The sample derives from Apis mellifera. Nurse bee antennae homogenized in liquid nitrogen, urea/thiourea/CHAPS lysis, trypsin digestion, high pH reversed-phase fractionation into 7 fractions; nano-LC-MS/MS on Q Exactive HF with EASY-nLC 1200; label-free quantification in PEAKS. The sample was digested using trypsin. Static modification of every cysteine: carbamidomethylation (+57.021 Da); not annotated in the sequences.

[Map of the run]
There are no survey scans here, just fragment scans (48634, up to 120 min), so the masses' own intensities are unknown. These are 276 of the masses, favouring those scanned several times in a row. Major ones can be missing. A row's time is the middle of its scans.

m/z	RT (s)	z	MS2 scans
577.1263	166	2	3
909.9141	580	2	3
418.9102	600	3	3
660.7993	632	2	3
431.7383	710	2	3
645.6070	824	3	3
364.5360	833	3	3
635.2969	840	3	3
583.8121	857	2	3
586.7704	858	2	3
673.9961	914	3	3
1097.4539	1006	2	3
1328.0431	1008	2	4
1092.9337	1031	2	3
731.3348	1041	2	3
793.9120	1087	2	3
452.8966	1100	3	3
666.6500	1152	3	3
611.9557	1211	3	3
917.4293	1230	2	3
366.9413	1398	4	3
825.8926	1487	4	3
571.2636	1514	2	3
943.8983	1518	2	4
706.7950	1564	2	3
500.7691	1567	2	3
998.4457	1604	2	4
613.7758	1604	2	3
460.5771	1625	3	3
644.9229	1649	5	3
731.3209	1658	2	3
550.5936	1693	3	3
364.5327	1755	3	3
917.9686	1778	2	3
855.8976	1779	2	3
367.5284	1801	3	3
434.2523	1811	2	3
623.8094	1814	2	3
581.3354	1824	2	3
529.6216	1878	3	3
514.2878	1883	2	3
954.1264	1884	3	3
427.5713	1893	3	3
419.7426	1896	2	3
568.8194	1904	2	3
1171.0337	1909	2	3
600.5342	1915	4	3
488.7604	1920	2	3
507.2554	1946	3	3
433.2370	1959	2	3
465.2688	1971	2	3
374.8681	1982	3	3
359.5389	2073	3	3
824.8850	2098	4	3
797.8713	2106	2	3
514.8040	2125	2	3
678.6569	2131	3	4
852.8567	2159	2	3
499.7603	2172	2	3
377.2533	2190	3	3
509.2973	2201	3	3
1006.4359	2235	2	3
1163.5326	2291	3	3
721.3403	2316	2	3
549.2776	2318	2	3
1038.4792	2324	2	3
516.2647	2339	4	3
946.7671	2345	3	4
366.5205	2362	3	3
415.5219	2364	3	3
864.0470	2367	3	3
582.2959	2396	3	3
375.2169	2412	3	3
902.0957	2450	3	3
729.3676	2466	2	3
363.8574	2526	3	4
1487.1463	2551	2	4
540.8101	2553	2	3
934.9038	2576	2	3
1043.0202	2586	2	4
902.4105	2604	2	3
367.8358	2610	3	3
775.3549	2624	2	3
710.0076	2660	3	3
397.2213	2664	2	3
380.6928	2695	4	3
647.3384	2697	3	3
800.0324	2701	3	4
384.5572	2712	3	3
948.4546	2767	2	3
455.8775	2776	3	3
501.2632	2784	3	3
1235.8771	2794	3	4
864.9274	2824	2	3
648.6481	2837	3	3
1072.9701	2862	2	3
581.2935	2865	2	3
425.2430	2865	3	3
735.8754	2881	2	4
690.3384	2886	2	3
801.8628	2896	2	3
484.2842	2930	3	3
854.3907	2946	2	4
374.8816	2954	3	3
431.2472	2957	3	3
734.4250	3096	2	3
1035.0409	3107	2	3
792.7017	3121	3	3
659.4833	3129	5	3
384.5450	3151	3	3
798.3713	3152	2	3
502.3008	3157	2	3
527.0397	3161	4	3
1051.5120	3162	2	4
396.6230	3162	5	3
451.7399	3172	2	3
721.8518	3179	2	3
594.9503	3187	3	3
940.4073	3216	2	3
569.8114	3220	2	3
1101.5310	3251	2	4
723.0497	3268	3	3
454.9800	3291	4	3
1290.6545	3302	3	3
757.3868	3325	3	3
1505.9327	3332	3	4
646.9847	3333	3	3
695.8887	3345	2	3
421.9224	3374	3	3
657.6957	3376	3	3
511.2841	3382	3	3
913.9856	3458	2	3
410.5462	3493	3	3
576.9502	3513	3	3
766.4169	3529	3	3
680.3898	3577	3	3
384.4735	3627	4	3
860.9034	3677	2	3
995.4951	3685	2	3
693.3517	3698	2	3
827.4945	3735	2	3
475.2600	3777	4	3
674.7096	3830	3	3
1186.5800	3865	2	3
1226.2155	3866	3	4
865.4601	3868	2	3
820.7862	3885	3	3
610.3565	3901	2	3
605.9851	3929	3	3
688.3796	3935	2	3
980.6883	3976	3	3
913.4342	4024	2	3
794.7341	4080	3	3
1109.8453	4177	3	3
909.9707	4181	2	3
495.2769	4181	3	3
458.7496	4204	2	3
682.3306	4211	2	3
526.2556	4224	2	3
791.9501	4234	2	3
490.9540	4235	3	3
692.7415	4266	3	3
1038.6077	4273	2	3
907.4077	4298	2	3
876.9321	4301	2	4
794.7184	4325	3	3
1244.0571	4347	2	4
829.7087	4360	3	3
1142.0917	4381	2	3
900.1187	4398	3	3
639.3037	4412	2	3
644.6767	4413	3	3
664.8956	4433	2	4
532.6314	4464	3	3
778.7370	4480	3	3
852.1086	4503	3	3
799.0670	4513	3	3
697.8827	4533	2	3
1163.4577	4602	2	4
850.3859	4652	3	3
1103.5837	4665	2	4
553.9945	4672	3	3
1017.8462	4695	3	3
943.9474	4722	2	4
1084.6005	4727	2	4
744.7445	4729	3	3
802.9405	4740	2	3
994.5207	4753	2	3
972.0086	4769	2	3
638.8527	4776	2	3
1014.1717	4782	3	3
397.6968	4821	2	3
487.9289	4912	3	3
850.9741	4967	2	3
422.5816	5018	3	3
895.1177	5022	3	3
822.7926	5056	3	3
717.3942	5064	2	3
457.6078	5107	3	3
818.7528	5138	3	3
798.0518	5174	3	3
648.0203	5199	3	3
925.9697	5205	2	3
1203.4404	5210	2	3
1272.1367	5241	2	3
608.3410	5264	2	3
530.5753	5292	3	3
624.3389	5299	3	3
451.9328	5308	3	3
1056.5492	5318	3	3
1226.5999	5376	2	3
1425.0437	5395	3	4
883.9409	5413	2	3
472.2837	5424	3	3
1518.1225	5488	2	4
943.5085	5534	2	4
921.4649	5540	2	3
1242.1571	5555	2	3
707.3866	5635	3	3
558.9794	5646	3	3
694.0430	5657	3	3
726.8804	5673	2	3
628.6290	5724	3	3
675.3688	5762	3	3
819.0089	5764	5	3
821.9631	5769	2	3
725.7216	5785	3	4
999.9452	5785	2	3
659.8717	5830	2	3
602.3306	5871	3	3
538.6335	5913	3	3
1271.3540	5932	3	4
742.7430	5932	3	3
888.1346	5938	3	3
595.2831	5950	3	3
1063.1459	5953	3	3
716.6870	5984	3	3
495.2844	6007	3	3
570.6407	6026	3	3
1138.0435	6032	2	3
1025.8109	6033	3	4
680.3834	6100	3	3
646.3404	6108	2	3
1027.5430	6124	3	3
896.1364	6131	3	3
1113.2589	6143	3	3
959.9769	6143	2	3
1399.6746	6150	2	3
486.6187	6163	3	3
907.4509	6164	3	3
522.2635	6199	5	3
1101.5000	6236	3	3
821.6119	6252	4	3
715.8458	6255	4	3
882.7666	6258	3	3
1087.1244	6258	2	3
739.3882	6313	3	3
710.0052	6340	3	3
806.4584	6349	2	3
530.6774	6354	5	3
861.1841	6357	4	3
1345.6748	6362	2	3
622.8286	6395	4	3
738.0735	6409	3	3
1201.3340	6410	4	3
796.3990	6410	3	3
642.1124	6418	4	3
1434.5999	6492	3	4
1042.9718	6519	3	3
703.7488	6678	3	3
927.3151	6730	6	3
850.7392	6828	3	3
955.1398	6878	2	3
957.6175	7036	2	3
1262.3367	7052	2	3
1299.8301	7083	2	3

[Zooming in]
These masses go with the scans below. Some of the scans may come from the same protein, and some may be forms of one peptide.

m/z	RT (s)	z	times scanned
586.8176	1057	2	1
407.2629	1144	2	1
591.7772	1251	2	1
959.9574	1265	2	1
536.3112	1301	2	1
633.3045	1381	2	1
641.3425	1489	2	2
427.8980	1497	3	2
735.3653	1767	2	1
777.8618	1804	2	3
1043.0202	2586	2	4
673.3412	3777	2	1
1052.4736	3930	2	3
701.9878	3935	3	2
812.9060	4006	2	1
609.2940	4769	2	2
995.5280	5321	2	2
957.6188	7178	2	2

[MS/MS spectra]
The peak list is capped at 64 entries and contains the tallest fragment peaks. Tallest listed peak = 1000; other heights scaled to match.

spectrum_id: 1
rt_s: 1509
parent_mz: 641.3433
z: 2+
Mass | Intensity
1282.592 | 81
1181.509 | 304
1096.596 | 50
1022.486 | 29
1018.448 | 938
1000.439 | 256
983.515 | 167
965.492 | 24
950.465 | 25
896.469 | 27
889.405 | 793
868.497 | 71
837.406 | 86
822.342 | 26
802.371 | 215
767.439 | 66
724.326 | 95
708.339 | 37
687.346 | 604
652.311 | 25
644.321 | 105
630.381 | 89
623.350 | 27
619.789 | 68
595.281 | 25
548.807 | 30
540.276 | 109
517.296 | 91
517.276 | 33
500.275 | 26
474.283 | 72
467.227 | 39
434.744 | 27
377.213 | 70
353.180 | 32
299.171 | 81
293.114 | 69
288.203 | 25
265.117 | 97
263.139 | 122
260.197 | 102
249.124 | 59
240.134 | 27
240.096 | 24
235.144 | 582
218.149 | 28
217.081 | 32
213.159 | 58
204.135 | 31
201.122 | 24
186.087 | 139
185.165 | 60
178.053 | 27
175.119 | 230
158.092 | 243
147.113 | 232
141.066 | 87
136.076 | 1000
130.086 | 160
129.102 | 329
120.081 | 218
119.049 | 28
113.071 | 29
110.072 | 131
Proposed peptide: NALDTHIQEIK
Reliability: confident
Protein: Complexin isoform X1 (LOC552844, A0A7M7RC93)
Peak identities:
m/z 110.07: imm H
m/z 129.10: y1-18
m/z 130.09: y1-17
m/z 147.11: y1
m/z 158.09: a2
m/z 186.09: b2
m/z 260.20: y2
m/z 299.17: b3
m/z 434.74: y7(2+)
m/z 500.28: y4-17
m/z 517.30: y4
m/z 548.81: y9(2+)
m/z 630.38: y5
m/z 652.31: b6
m/z 767.44: y6
m/z 868.50: y7
m/z 965.49: y8-18
m/z 983.52: y8
m/z 1022.49: b9
m/z 1096.60: y9
Probably co-isolated: VYESDFYTTR, 2+, precursor 640.79. Ions: y1 175.12, b2 263.14, y3 377.21, y4 540.28, y5 687.35, y6 802.37, y7 889.41, y8 1018.45, y9 1181.51

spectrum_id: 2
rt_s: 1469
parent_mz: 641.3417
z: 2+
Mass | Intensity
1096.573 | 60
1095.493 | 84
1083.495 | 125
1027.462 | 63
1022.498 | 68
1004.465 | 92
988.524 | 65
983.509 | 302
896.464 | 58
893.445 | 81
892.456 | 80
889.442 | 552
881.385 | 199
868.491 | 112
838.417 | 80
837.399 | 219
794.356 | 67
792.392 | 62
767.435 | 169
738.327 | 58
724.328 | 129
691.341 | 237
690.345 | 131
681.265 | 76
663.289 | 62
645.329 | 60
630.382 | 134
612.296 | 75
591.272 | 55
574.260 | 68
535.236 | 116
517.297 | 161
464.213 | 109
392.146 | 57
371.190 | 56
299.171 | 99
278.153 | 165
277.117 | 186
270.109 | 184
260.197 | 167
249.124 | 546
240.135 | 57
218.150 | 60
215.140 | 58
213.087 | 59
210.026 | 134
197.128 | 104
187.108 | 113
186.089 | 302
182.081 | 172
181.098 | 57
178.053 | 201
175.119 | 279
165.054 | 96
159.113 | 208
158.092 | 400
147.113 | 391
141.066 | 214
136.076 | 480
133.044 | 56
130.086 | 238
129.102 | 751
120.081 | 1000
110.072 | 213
Same precursor as scan 1. Shared peaks include scan 1's b9, y1, y2, y4, y5, y6, y7 and y8.
Proposed peptide: NALDTHIQEIK
Reliability: confident
Protein: Complexin isoform X1 (LOC552844, A0A7M7RC93)
Peak identities:
m/z 110.07: imm H
m/z 129.10: y1-18
m/z 130.09: y1-17
m/z 147.11: y1
m/z 158.09: a2
m/z 186.09: b2
m/z 260.20: y2
m/z 299.17: b3
m/z 371.19: internal-IQE
m/z 517.30: y4
m/z 630.38: y5
m/z 767.44: y6
m/z 868.49: y7
m/z 893.45: b8
m/z 983.51: y8
m/z 1004.47: b9-18
m/z 1022.50: b9

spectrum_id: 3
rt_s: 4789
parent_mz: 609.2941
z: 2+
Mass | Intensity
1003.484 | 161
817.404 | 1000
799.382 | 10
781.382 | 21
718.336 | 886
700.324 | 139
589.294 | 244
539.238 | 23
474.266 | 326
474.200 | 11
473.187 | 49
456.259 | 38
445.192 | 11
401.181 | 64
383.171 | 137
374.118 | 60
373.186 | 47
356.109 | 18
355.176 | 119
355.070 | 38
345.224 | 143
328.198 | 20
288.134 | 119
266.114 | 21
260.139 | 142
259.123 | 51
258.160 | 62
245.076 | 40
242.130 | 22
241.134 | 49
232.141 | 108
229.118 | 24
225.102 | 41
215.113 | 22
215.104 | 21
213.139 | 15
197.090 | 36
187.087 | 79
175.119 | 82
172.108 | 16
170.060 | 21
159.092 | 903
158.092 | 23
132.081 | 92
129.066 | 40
Proposed peptide: (+42.01)-ATWVEDEIGR
Reliability: confident
Protein: MICOS complex subunit MIC10 (726902, A0A7M7FYK5)
Peak identities:
m/z 158.09: y1-17
m/z 159.09: imm W
m/z 175.12: y1
m/z 197.09: b2-18
m/z 215.10: b2
m/z 215.11: y2-17
m/z 229.12: internal-VE
m/z 232.14: y2
m/z 245.08: internal-ED
m/z 260.14: internal-TW-28
m/z 288.13: internal-TW
m/z 328.20: y3-17
m/z 345.22: y3
m/z 356.11: internal-EDE-18
m/z 373.19: a3
m/z 374.12: internal-EDE
m/z 383.17: b3-18
m/z 401.18: b3
m/z 456.26: y4-18
m/z 473.19: internal-VEDE
m/z 474.27: y4
m/z 589.29: y5
m/z 700.32: y6-18
m/z 718.34: y6
m/z 817.40: y7
m/z 1003.48: y8

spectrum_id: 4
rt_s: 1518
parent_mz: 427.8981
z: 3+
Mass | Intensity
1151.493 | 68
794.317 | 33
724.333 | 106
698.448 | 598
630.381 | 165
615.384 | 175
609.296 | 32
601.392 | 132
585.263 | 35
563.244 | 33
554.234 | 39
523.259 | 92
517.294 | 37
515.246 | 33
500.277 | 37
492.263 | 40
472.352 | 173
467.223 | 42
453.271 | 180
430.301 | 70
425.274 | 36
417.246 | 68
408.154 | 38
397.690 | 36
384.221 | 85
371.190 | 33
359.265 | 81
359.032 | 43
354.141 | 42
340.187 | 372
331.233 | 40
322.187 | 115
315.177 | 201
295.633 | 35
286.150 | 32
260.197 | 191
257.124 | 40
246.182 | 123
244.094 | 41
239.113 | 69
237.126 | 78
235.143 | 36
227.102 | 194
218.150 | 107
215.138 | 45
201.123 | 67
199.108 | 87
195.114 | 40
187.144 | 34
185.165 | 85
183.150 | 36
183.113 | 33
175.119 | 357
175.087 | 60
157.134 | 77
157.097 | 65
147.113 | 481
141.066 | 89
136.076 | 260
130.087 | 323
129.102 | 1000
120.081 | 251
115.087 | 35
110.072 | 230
Same neutral mass as scan 1, at another charge and at about the same time. Shared peaks include that scan's y1, y2, y4 and y5.
Proposed peptide: NALDTHIQEIK
Reliability: confident
Protein: Complexin isoform X1 (LOC552844, A0A7M7RC93)
Peak identities:
m/z 110.07: imm H
m/z 129.10: y1-18
m/z 130.09: y1-17
m/z 147.11: y1
m/z 260.20: y2
m/z 354.14: internal-DTH
m/z 371.19: internal-IQE
m/z 384.22: y6(2+)
m/z 467.22: internal-LDTH
m/z 492.26: y8(2+)
m/z 515.25: b5
m/z 517.29: y4
m/z 630.38: y5

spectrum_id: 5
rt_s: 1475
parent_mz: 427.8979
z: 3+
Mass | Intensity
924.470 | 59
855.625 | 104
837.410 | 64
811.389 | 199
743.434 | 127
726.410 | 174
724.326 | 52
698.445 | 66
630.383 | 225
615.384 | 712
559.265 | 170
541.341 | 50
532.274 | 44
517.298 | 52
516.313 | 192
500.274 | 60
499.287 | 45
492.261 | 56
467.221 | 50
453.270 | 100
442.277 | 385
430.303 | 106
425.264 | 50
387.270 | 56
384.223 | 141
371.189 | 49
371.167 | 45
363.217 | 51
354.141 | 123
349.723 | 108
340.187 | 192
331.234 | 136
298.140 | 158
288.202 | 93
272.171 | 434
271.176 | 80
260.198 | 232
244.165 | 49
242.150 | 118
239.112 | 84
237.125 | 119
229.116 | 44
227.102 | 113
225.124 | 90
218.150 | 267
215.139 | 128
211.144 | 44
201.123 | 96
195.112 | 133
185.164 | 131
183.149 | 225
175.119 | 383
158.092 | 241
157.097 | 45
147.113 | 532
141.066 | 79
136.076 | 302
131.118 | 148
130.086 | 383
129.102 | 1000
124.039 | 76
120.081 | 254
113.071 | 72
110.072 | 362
Same neutral mass as scan 1, in a different charge state. Recurring here: that scan's y1, y2, y4 and y5.
Proposed peptide: NALDTHIQEIK
Reliability: confident
Protein: Complexin isoform X1 (LOC552844, A0A7M7RC93)
Peak identities:
m/z 110.07: imm H
m/z 129.10: y1-18
m/z 130.09: y1-17
m/z 147.11: y1
m/z 158.09: a2
m/z 260.20: y2
m/z 271.18: a3
m/z 354.14: internal-DTH
m/z 384.22: y6(2+)
m/z 492.26: y8(2+)
m/z 499.29: y4-18
m/z 500.27: y4-17
m/z 517.30: y4
m/z 630.38: y5

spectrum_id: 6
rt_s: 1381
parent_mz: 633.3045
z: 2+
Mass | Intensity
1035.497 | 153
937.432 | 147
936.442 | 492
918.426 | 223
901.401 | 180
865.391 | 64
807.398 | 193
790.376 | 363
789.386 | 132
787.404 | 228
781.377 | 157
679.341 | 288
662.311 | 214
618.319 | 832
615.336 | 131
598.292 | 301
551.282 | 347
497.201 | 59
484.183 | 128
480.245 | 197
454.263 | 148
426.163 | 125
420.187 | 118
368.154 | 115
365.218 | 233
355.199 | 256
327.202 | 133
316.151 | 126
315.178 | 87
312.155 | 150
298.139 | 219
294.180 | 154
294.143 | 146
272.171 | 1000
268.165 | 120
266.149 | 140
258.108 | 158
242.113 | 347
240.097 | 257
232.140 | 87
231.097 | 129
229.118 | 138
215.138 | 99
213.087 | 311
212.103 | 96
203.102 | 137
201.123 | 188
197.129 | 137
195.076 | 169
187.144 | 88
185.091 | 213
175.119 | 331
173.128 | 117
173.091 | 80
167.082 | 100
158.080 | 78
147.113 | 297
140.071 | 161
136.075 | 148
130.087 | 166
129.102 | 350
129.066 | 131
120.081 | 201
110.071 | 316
Proposed peptide: ETVEQQADAFK
Reliability: confident
Protein: Dynamin-like GTPase OPA1, mitochondrial (413438, A0A7M7IH74)
Peak identities:
m/z 120.08: imm F
m/z 129.10: y1-18
m/z 130.09: y1-17
m/z 147.11: y1
m/z 203.10: a2
m/z 213.09: b2-18
m/z 231.10: b2
m/z 258.11: internal-ADA
m/z 294.18: y2
m/z 312.16: b3-18
m/z 365.22: y3
m/z 480.25: y4
m/z 551.28: y5
m/z 662.31: y6-17
m/z 679.34: y6
m/z 789.39: y7-18
m/z 790.38: y7-17
m/z 807.40: y7
m/z 918.43: y8-18
m/z 936.44: y8

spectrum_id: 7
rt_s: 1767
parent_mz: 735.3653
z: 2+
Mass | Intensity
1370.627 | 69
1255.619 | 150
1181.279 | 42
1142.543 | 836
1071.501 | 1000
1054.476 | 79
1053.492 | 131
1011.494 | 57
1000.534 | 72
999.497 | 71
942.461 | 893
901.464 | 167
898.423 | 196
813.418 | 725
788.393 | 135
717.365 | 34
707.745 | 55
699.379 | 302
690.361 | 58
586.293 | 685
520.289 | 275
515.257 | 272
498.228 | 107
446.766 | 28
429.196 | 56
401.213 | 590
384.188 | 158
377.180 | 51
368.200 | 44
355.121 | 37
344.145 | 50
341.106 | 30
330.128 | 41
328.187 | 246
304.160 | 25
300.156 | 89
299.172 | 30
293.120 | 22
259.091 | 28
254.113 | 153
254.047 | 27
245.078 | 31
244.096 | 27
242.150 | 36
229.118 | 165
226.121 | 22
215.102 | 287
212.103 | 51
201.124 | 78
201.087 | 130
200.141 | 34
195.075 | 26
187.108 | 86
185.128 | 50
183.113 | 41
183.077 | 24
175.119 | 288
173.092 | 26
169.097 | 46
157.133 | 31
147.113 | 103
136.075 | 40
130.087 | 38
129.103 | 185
Proposed peptide: VDLAEENLANPER
Reliability: confident
Protein: Dynamin-like GTPase OPA1, mitochondrial (413438, A0A7M7IH74)
Peak identities:
m/z 157.13: internal-LA-28
m/z 173.09: internal-AE-28
m/z 175.12: y1
m/z 183.08: internal-AE-18
m/z 185.13: internal-LA
m/z 187.11: a2
m/z 201.09: internal-AE
m/z 201.12: internal-DL-28
m/z 212.10: internal-NP
m/z 215.10: b2
m/z 229.12: internal-DL
m/z 259.09: internal-EE
m/z 299.17: internal-NLA
m/z 300.16: internal-DLA
m/z 304.16: y2
m/z 328.19: b3
m/z 330.13: internal-AEE
m/z 384.19: y3-17
m/z 401.21: y3
m/z 429.20: internal-DLAE
m/z 498.23: y4-17
m/z 515.26: y4
m/z 586.29: y5
m/z 699.38: y6
m/z 813.42: y7
m/z 942.46: y8
m/z 1053.49: y9-18
m/z 1054.48: y9-17
m/z 1071.50: y9
m/z 1142.54: y10
m/z 1255.62: y11

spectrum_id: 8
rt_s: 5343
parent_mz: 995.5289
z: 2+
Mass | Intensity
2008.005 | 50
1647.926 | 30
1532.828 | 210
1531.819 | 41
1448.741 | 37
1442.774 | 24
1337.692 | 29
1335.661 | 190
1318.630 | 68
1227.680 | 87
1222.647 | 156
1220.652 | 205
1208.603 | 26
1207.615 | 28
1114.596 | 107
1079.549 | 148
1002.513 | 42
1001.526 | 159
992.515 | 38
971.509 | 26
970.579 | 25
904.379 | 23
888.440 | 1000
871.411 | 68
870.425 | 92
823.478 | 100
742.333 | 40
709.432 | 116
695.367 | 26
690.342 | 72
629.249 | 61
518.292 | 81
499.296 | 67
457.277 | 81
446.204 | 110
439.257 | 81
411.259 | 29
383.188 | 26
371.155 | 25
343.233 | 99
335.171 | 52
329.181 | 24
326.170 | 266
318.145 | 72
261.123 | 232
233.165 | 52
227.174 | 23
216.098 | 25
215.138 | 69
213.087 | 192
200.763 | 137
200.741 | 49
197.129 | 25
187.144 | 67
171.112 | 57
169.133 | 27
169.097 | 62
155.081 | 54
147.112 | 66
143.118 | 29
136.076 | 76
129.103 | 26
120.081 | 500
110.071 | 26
Proposed peptide: GLETFSQLLIPTGDGSNLK
Reliability: confident
Protein: Beta-hexosaminidase (LOC726818, A0A7M7GQ31)
Peak identities:
m/z 120.08: imm F
m/z 129.10: y1-18
m/z 143.12: a2
m/z 147.11: y1
m/z 171.11: b2
m/z 329.18: internal-SQL
m/z 371.16: internal-PTGD
m/z 383.19: b4-18
m/z 518.29: y5
m/z 690.34: y7
m/z 870.43: y9-18
m/z 871.41: y9-17
m/z 888.44: y9
m/z 971.51: b9-18
m/z 1001.53: y10
m/z 1114.60: y11
m/z 1227.68: y12
m/z 1442.77: y14

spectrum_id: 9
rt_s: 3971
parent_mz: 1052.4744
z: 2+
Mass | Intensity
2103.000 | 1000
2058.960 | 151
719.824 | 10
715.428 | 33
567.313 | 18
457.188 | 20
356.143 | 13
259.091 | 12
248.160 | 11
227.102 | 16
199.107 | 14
Proposed peptide: TPEELAAEAEAEEEDEITK
Reliability: tentative
Protein: Complexin isoform X1 (LOC552844, A0A7M7RC93), if the peptide is right
Peak identities:
m/z 199.11: b2
m/z 248.16: y2
m/z 457.19: b4

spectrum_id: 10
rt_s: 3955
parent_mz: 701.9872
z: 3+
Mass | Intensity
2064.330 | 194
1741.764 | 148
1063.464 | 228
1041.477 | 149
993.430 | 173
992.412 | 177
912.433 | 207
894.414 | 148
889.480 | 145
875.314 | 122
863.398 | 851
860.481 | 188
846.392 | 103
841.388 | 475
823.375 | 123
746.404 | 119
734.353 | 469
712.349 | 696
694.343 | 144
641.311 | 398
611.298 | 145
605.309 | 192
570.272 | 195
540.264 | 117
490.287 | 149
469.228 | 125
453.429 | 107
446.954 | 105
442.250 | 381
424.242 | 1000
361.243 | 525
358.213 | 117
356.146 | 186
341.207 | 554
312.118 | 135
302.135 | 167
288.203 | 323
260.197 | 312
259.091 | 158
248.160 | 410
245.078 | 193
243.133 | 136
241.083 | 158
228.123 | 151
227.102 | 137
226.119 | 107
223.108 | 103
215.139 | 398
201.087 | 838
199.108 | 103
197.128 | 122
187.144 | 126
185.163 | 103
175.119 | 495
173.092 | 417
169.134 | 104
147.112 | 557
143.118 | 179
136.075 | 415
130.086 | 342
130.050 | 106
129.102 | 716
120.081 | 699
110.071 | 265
Proposed peptide: TPEELAAEAEAEEEDEITK
Reliability: confident
Protein: Complexin isoform X1 (LOC552844, A0A7M7RC93)
Peak identities:
m/z 129.10: y1-18
m/z 130.09: y1-17
m/z 147.11: y1
m/z 199.11: b2
m/z 248.16: y2
m/z 356.15: internal-PEE
m/z 361.24: y3
m/z 469.23: internal-PEEL
m/z 490.29: y4
m/z 540.26: internal-PEELA
m/z 570.27: b5
m/z 605.31: y5
m/z 611.30: internal-PEELAA
m/z 641.31: b6
m/z 694.34: b7-18
m/z 712.35: b7
m/z 734.35: y6
m/z 823.38: b8-18
m/z 841.39: b8
m/z 863.40: y7
m/z 894.41: b9-18
m/z 912.43: b9
m/z 993.43: y18-17(2+)
m/z 1041.48: b10
m/z 1063.46: y9

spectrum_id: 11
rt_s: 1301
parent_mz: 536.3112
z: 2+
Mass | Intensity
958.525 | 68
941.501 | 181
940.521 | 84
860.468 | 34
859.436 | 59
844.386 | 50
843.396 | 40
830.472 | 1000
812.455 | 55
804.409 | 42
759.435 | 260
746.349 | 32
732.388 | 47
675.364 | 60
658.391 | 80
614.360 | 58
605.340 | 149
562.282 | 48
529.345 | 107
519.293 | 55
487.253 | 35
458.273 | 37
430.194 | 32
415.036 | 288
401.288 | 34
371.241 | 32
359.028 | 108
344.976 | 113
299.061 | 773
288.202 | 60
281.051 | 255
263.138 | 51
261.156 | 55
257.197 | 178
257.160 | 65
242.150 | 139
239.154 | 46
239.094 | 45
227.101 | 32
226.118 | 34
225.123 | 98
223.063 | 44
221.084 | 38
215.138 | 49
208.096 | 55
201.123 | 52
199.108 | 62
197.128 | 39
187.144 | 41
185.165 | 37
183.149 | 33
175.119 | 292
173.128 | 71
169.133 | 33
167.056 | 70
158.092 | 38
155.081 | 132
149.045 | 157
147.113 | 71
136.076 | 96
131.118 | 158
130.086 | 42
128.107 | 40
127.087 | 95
Proposed peptide: LQATEQILR
Reliability: confident
Protein: Dynamin-like GTPase OPA1, mitochondrial (413438, A0A7M7IH74)
Peak identities:
m/z 158.09: y1-17
m/z 175.12: y1
m/z 225.12: b2-17
m/z 242.15: b2
m/z 288.20: y2
m/z 401.29: y3
m/z 430.19: internal-QATE
m/z 529.35: y4
m/z 658.39: y5
m/z 759.44: y6
m/z 812.46: y7-18
m/z 830.47: y7
m/z 940.52: y8-18
m/z 941.50: y8-17
m/z 958.53: y8

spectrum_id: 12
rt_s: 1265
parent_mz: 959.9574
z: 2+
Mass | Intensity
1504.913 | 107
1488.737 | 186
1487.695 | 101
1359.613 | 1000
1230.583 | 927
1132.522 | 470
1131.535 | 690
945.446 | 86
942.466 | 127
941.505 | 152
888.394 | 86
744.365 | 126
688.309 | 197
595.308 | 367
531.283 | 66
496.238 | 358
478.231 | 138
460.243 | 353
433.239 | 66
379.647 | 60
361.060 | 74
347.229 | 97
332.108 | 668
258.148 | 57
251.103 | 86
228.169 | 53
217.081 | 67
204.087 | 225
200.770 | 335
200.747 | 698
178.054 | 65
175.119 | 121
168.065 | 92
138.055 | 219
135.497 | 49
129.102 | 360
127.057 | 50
Proposed peptide: SEDVKEVGEGDELASPTR as its M+1 isotope
Reliability: confident
Protein: Protein windpipe (LOC726414, A0A7M7MPS5)
Peak identities:
m/z 175.12: y1
m/z 217.08: b2
m/z 228.17: internal-VK
m/z 332.11: b3
m/z 460.24: y4
m/z 478.23: b9-18(2+)
m/z 531.28: y5
m/z 688.31: b6
m/z 744.37: y14(2+)
m/z 945.45: y9
m/z 1131.54: y11
m/z 1230.58: y12
m/z 1359.61: y13
m/z 1487.70: y14

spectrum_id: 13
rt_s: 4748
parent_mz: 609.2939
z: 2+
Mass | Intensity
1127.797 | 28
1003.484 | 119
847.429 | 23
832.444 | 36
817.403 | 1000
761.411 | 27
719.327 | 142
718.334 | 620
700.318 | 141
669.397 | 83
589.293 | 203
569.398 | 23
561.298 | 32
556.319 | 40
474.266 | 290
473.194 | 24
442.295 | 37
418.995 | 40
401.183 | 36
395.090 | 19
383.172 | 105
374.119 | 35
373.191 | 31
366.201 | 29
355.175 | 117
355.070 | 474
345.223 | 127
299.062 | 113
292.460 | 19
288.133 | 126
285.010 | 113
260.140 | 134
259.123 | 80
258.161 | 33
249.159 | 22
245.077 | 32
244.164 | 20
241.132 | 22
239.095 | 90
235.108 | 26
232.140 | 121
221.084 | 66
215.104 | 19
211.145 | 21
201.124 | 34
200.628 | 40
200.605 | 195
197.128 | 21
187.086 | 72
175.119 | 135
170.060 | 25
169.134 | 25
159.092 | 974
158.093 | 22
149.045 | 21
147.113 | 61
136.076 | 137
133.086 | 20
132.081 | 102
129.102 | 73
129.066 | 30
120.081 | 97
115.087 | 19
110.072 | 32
Same precursor as scan 3. Recurring here: scan 3's y1, y2, y3, y4, y5, y6, y7 and y8.
Proposed peptide: (+42.01)-ATWVEDEIGR
Reliability: confident
Protein: MICOS complex subunit MIC10 (726902, A0A7M7FYK5)
Peak identities:
m/z 158.09: y1-17
m/z 159.09: imm W
m/z 175.12: y1
m/z 215.10: b2
m/z 232.14: y2
m/z 245.08: internal-ED
m/z 260.14: internal-TW-28
m/z 288.13: internal-TW
m/z 345.22: y3
m/z 373.19: a3
m/z 374.12: internal-EDE
m/z 383.17: b3-18
m/z 401.18: b3
m/z 474.27: y4
m/z 589.29: y5
m/z 700.32: y6-18
m/z 718.33: y6
m/z 817.40: y7
m/z 1003.48: y8

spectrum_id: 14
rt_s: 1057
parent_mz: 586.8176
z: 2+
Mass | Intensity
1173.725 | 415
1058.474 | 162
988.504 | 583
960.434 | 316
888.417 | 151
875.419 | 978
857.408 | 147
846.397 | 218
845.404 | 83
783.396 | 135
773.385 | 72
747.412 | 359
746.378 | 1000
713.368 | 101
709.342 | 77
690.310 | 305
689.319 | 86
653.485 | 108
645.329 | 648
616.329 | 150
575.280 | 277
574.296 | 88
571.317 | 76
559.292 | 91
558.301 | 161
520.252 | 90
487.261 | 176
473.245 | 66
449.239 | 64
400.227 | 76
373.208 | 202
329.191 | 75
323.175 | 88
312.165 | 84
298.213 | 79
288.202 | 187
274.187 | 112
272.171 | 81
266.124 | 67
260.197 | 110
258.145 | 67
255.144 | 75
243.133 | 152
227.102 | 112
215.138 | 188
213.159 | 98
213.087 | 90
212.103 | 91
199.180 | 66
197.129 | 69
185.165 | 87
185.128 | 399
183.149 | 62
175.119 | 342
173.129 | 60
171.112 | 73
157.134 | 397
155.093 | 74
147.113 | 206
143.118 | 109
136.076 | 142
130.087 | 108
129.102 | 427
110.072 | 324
Proposed peptide: ALLETSASAGPR
Reliability: confident
Protein: Protein windpipe (LOC726414, A0A7M7MPS5)
Peak identities:
m/z 157.13: a2
m/z 175.12: y1
m/z 185.13: b2
m/z 215.14: internal-LE-28
m/z 243.13: internal-LE
m/z 255.14: y2-17
m/z 272.17: y2
m/z 298.21: b3
m/z 312.17: y3-17
m/z 329.19: y3
m/z 400.23: y4
m/z 487.26: y5
m/z 558.30: y6
m/z 645.33: y7
m/z 746.38: y8
m/z 857.41: y9-18
m/z 875.42: y9
m/z 988.50: y10

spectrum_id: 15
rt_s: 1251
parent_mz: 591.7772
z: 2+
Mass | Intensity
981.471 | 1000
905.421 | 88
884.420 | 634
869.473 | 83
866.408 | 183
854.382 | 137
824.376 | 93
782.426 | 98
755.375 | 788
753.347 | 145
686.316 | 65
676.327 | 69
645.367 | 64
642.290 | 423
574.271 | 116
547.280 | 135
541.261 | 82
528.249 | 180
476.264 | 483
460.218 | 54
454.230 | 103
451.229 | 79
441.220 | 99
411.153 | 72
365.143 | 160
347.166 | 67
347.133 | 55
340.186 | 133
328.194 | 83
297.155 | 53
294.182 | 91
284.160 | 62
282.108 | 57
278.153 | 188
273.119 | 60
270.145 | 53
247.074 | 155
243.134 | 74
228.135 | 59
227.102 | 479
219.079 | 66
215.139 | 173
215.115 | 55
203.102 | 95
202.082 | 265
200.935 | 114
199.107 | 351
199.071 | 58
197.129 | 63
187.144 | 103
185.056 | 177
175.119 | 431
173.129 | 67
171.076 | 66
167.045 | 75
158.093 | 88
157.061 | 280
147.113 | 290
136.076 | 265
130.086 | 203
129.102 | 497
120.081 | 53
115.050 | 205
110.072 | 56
Proposed peptide: SNPEINSYMK
Reliability: confident
Protein: Beta-hexosaminidase (LOC726818, A0A7M7GQ31)
Peak identities:
m/z 129.10: y1-18
m/z 130.09: y1-17
m/z 136.08: imm Y
m/z 147.11: y1
m/z 185.06: b2-17
m/z 199.11: internal-PE-28
m/z 202.08: b2
m/z 215.14: internal-EI-28
m/z 227.10: internal-PE
m/z 228.14: internal-IN
m/z 243.13: internal-EI
m/z 278.15: y2
m/z 282.11: b3-17
m/z 340.19: internal-PEI
m/z 347.13: internal-NSY-18
m/z 365.14: internal-NSY
m/z 411.15: b4-17
m/z 441.22: y3
m/z 454.23: internal-NPEI
m/z 528.25: y4
m/z 541.26: b5
m/z 642.29: y5
m/z 755.38: y6
m/z 866.41: y7-18
m/z 884.42: y7
m/z 981.47: y8

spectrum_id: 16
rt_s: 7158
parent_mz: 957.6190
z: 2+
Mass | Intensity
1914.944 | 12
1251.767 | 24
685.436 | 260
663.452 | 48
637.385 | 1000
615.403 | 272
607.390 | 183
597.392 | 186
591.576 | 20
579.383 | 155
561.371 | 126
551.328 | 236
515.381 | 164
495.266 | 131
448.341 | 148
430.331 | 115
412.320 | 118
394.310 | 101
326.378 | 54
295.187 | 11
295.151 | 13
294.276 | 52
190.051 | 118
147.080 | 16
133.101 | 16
Proposed peptide: not identified

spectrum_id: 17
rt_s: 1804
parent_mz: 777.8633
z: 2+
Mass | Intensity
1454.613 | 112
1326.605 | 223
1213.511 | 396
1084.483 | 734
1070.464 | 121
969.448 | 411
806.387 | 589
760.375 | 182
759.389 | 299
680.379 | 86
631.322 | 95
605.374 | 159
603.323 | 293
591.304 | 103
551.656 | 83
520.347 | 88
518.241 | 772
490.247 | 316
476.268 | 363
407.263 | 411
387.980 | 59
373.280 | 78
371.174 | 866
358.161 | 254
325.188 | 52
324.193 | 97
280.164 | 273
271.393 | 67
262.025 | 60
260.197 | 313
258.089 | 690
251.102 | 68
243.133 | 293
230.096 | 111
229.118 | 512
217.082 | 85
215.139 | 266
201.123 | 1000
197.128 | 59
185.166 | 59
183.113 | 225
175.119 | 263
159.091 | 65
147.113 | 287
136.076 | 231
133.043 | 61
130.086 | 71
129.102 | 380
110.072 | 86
Proposed peptide: EVLEDYSQDSEIK
Reliability: confident
Protein: Dynamin-like GTPase OPA1, mitochondrial (413438, A0A7M7IH74)
Peak identities:
m/z 129.10: y1-18
m/z 130.09: y1-17
m/z 136.08: imm Y
m/z 147.11: y1
m/z 201.12: a2
m/z 215.14: internal-LE-28
m/z 217.08: internal-SE
m/z 229.12: b2
m/z 243.13: internal-LE
m/z 251.10: internal-YS
m/z 260.20: y2
m/z 324.19: b3-18
m/z 358.16: internal-LED
m/z 476.27: y4
m/z 591.30: y5
m/z 806.39: y7
m/z 969.45: y8
m/z 1084.48: y9
m/z 1213.51: y10
m/z 1326.61: y11

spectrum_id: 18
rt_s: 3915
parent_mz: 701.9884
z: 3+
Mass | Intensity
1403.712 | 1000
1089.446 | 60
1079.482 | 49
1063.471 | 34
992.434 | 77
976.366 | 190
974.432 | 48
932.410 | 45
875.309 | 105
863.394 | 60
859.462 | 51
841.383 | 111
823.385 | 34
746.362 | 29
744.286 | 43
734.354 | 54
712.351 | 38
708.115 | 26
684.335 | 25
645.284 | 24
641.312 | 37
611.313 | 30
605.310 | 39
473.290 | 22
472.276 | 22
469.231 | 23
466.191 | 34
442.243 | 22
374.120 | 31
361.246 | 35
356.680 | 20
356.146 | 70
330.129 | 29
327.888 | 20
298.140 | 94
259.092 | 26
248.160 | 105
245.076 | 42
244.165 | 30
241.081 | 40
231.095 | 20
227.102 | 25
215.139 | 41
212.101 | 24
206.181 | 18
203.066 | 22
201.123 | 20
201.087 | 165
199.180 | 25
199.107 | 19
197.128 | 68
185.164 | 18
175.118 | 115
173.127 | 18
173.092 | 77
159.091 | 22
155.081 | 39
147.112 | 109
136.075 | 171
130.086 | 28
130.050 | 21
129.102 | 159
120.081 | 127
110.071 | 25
The same precursor as scan 10. Recurring here: that scan's b8, y1, y2, y3, y5, y6, y7 and y9.
Proposed peptide: TPEELAAEAEAEEEDEITK
Reliability: confident
Protein: Complexin isoform X1 (LOC552844, A0A7M7RC93)
Peak identities:
m/z 129.10: y1-18
m/z 130.09: y1-17
m/z 147.11: y1
m/z 199.11: b2
m/z 248.16: y2
m/z 330.13: internal-EAE
m/z 356.15: internal-PEE
m/z 361.25: y3
m/z 374.12: internal-EED
m/z 472.28: y4-18
m/z 605.31: y5
m/z 641.31: b6
m/z 712.35: b7
m/z 734.35: y6
m/z 823.39: b8-18
m/z 841.38: b8
m/z 863.39: y7
m/z 974.43: y8-18
m/z 992.43: y8
m/z 1063.47: y9

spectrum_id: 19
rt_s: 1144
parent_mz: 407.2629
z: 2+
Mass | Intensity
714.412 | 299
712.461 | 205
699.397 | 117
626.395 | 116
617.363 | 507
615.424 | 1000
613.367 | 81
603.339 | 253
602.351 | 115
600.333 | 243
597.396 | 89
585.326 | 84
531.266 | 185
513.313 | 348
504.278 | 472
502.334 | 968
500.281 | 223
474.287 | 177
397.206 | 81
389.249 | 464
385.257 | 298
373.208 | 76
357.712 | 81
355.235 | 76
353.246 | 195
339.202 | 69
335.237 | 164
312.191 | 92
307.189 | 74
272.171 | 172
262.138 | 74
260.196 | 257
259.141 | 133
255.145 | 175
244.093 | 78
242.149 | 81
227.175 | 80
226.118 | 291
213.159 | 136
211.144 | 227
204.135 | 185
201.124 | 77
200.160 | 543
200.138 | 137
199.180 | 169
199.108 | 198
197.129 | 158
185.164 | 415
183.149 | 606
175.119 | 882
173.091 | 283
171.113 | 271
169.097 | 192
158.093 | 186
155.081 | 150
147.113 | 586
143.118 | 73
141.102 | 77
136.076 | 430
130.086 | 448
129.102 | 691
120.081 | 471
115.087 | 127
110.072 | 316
Proposed peptide: TPILITR
Reliability: confident
Protein: Protein windpipe (LOC726414, A0A7M7MPS5)
Peak identities:
m/z 158.09: y1-17
m/z 171.11: a2
m/z 175.12: y1
m/z 199.11: b2
m/z 259.14: y2-17
m/z 312.19: b3
m/z 389.25: y3
m/z 502.33: y4
m/z 615.42: y5

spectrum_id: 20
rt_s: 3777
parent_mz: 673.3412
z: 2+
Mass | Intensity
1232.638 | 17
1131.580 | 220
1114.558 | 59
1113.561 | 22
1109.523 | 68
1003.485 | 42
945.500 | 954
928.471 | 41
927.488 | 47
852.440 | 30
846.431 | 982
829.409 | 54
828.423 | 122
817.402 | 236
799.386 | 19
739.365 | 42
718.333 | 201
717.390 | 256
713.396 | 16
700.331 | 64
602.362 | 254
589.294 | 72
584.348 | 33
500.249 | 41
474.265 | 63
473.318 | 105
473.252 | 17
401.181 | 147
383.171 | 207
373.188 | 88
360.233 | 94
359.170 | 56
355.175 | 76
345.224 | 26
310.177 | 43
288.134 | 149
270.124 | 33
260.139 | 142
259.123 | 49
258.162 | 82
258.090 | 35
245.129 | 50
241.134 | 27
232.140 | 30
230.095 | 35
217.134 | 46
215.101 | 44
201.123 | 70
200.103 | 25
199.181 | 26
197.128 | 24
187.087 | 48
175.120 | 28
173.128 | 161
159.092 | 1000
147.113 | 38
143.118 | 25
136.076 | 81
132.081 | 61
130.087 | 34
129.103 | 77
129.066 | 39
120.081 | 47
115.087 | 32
Relative to scan 3, the neutral mass is about 128.09 Da heavier. Recurring here: that scan's b2 and b3. Shifted by that mass: that scan's y2 to 360.23 (y3 here), y3 to 473.32 (y4 here), y4 to 602.36 (y5 here), y5 to 717.39 (y6 here), y6 to 846.43 (y7 here).
Proposed peptide: (+42.01)-ATWVEDEIGRK
Reliability: confident
Protein: MICOS complex subunit MIC10 (726902, A0A7M7FYK5)
Peak identities:
m/z 129.10: y1-18
m/z 130.09: y1-17
m/z 147.11: y1
m/z 159.09: imm W
m/z 215.10: b2
m/z 260.14: internal-TW-28
m/z 270.12: internal-TW-18
m/z 288.13: internal-TW
m/z 360.23: y3
m/z 373.19: a3
m/z 383.17: b3-18
m/z 401.18: b3
m/z 473.25: y8(2+)
m/z 473.32: y4
m/z 500.25: b4
m/z 584.35: y5-18
m/z 602.36: y5
m/z 717.39: y6
m/z 828.42: y7-18
m/z 829.41: y7-17
m/z 846.43: y7
m/z 927.49: y8-18
m/z 928.47: y8-17
m/z 945.50: y8
m/z 1113.56: y9-18
m/z 1114.56: y9-17
m/z 1131.58: y9
m/z 1232.64: y10

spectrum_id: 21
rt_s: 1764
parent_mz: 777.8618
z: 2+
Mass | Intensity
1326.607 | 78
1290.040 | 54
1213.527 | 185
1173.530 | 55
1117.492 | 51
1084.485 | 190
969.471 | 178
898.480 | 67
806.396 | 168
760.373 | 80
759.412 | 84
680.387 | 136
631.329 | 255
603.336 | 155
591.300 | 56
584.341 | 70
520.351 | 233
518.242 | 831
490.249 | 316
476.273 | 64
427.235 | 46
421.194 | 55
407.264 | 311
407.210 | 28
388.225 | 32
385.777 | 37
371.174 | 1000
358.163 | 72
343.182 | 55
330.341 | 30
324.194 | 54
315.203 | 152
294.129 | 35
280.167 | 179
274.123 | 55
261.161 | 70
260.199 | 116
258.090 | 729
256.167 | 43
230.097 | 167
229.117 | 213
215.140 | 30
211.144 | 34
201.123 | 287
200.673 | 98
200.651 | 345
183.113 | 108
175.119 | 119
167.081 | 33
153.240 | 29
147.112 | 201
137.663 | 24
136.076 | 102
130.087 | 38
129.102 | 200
Same precursor as scan 17. Recurring here: that scan's y1, y2, y4, y5, y7, y9, y10 and y11.
Proposed peptide: EVLEDYSQDSEIK
Reliability: confident
Protein: Dynamin-like GTPase OPA1, mitochondrial (413438, A0A7M7IH74)
Peak identities:
m/z 129.10: y1-18
m/z 130.09: y1-17
m/z 136.08: imm Y
m/z 147.11: y1
m/z 201.12: a2
m/z 229.12: b2
m/z 260.20: y2
m/z 324.19: b3-18
m/z 358.16: internal-LED
m/z 476.27: y4
m/z 591.30: y5
m/z 806.40: y7
m/z 969.47: y8
m/z 1084.49: y9
m/z 1213.53: y10
m/z 1326.61: y11

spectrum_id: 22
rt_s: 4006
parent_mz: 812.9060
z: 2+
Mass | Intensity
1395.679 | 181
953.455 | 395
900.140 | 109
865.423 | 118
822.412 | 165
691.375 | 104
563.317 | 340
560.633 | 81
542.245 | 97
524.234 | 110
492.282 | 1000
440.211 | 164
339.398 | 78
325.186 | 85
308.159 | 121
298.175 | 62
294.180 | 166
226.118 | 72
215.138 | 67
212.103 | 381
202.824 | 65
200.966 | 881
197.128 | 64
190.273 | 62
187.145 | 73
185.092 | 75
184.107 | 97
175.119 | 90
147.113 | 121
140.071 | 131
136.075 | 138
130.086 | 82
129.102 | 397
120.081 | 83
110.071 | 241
Proposed peptide: QTIDTLMMQAPTFK
Reliability: confident
Protein: Tetratricopeptide repeat protein 39B isoform X1 (413787, A0A7M7M1H8)
Peak identities:
m/z 120.08: imm F
m/z 129.10: y1-18
m/z 130.09: y1-17
m/z 147.11: y1
m/z 187.15: internal-TI-28
m/z 197.13: internal-TI-18
m/z 212.10: b2-18
m/z 215.14: internal-TI
m/z 294.18: y2
m/z 325.19: b3-18
m/z 440.21: b4-18
m/z 492.28: y4
m/z 542.25: b5-17
m/z 563.32: y5
m/z 691.38: y6
m/z 822.41: y7
m/z 953.46: y8

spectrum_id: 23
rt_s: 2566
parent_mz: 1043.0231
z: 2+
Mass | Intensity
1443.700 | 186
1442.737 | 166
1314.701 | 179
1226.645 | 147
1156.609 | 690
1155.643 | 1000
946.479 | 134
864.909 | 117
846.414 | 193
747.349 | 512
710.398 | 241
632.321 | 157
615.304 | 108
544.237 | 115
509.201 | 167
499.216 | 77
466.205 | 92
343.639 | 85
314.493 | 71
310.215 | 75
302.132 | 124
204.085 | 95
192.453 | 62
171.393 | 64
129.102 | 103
Proposed peptide: VASN(+0.98)GNVESAPLVVDQDEIK
Reliability: leaning
Close rivals: VASNGN(+0.98)VESAPLVVDQDEIK (doubtful)
Protein: Protein windpipe (LOC726414, A0A7M7MPS5)
Peak identities, taking the likeliest candidate:
m/z 129.10: y1-18
m/z 544.24: b6
m/z 615.30: y5-17
m/z 632.32: y5
m/z 747.35: y6
m/z 846.41: y7
m/z 1155.64: y10
m/z 1226.65: y11
m/z 1442.74: y13

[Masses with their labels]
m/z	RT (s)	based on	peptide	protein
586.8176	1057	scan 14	ALLETSASAGPR	Protein windpipe (A0A7M7MPS5)
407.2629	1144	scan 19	TPILITR	Protein windpipe (A0A7M7MPS5)
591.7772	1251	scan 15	SNPEINSYMK	Beta-hexosaminidase (A0A7M7GQ31)
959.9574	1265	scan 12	SEDVKEVGEGDELASPTR as its M+1 isotope	Protein windpipe (A0A7M7MPS5)
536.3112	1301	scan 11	LQATEQILR	Dynamin-like GTPase OPA1, mitochondrial (A0A7M7IH74)
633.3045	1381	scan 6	ETVEQQADAFK	Dynamin-like GTPase OPA1, mitochondrial (A0A7M7IH74)
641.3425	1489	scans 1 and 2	NALDTHIQEIK	Complexin isoform X1 (A0A7M7RC93)
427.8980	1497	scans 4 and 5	NALDTHIQEIK	Complexin isoform X1 (A0A7M7RC93)
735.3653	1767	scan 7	VDLAEENLANPER	Dynamin-like GTPase OPA1, mitochondrial (A0A7M7IH74)
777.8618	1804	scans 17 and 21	EVLEDYSQDSEIK	Dynamin-like GTPase OPA1, mitochondrial (A0A7M7IH74)
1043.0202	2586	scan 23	VASN(+0.98)GNVESAPLVVDQDEIK (uncertain)	Protein windpipe (A0A7M7MPS5)
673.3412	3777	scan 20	(+42.01)-ATWVEDEIGRK	MICOS complex subunit MIC10 (A0A7M7FYK5)
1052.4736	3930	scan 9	TPEELAAEAEAEEEDEITK (uncertain)	Complexin isoform X1 (A0A7M7RC93), if the peptide is right
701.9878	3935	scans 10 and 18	TPEELAAEAEAEEEDEITK	Complexin isoform X1 (A0A7M7RC93)
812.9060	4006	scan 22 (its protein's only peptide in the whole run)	QTIDTLMMQAPTFK	Tetratricopeptide repeat protein 39B isoform X1 (A0A7M7M1H8) (rests on one peptide)
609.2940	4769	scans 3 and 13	(+42.01)-ATWVEDEIGR	MICOS complex subunit MIC10 (A0A7M7FYK5)
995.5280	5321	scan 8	GLETFSQLLIPTGDGSNLK	Beta-hexosaminidase (A0A7M7GQ31)
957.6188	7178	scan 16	unassigned	-

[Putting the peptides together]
- Scans 1, 2, 4, 5, 10 and 18: 2 peptides of Complexin isoform X1 (LOC552844, A0A7M7RC93). These scans cover residues 99-117 and 120-130 of its 141 residues. Scan 9 may belong here too.
- Scans 3, 13 and 20: 2 peptides of MICOS complex subunit MIC10 (726902, A0A7M7FYK5). These scans cover residues 2-12 of its 87 residues.
- Scans 6, 7, 11, 17 and 21: 4 peptides of Dynamin-like GTPase OPA1, mitochondrial (413438, A0A7M7IH74). These scans cover residues 485-497, 574-584, 773-781 and 928-940 of its 976 residues.
- Scans 8 and 15: 2 peptides of Beta-hexosaminidase (LOC726818, A0A7M7GQ31). These scans cover residues 183-201 and 377-386 of its 565 residues.
- Scans 12, 14, 19 and 23: 4 peptides of Protein windpipe (LOC726414, A0A7M7MPS5). These scans cover residues 437-454, 509-520, 524-543 and 623-629 of its 640 residues.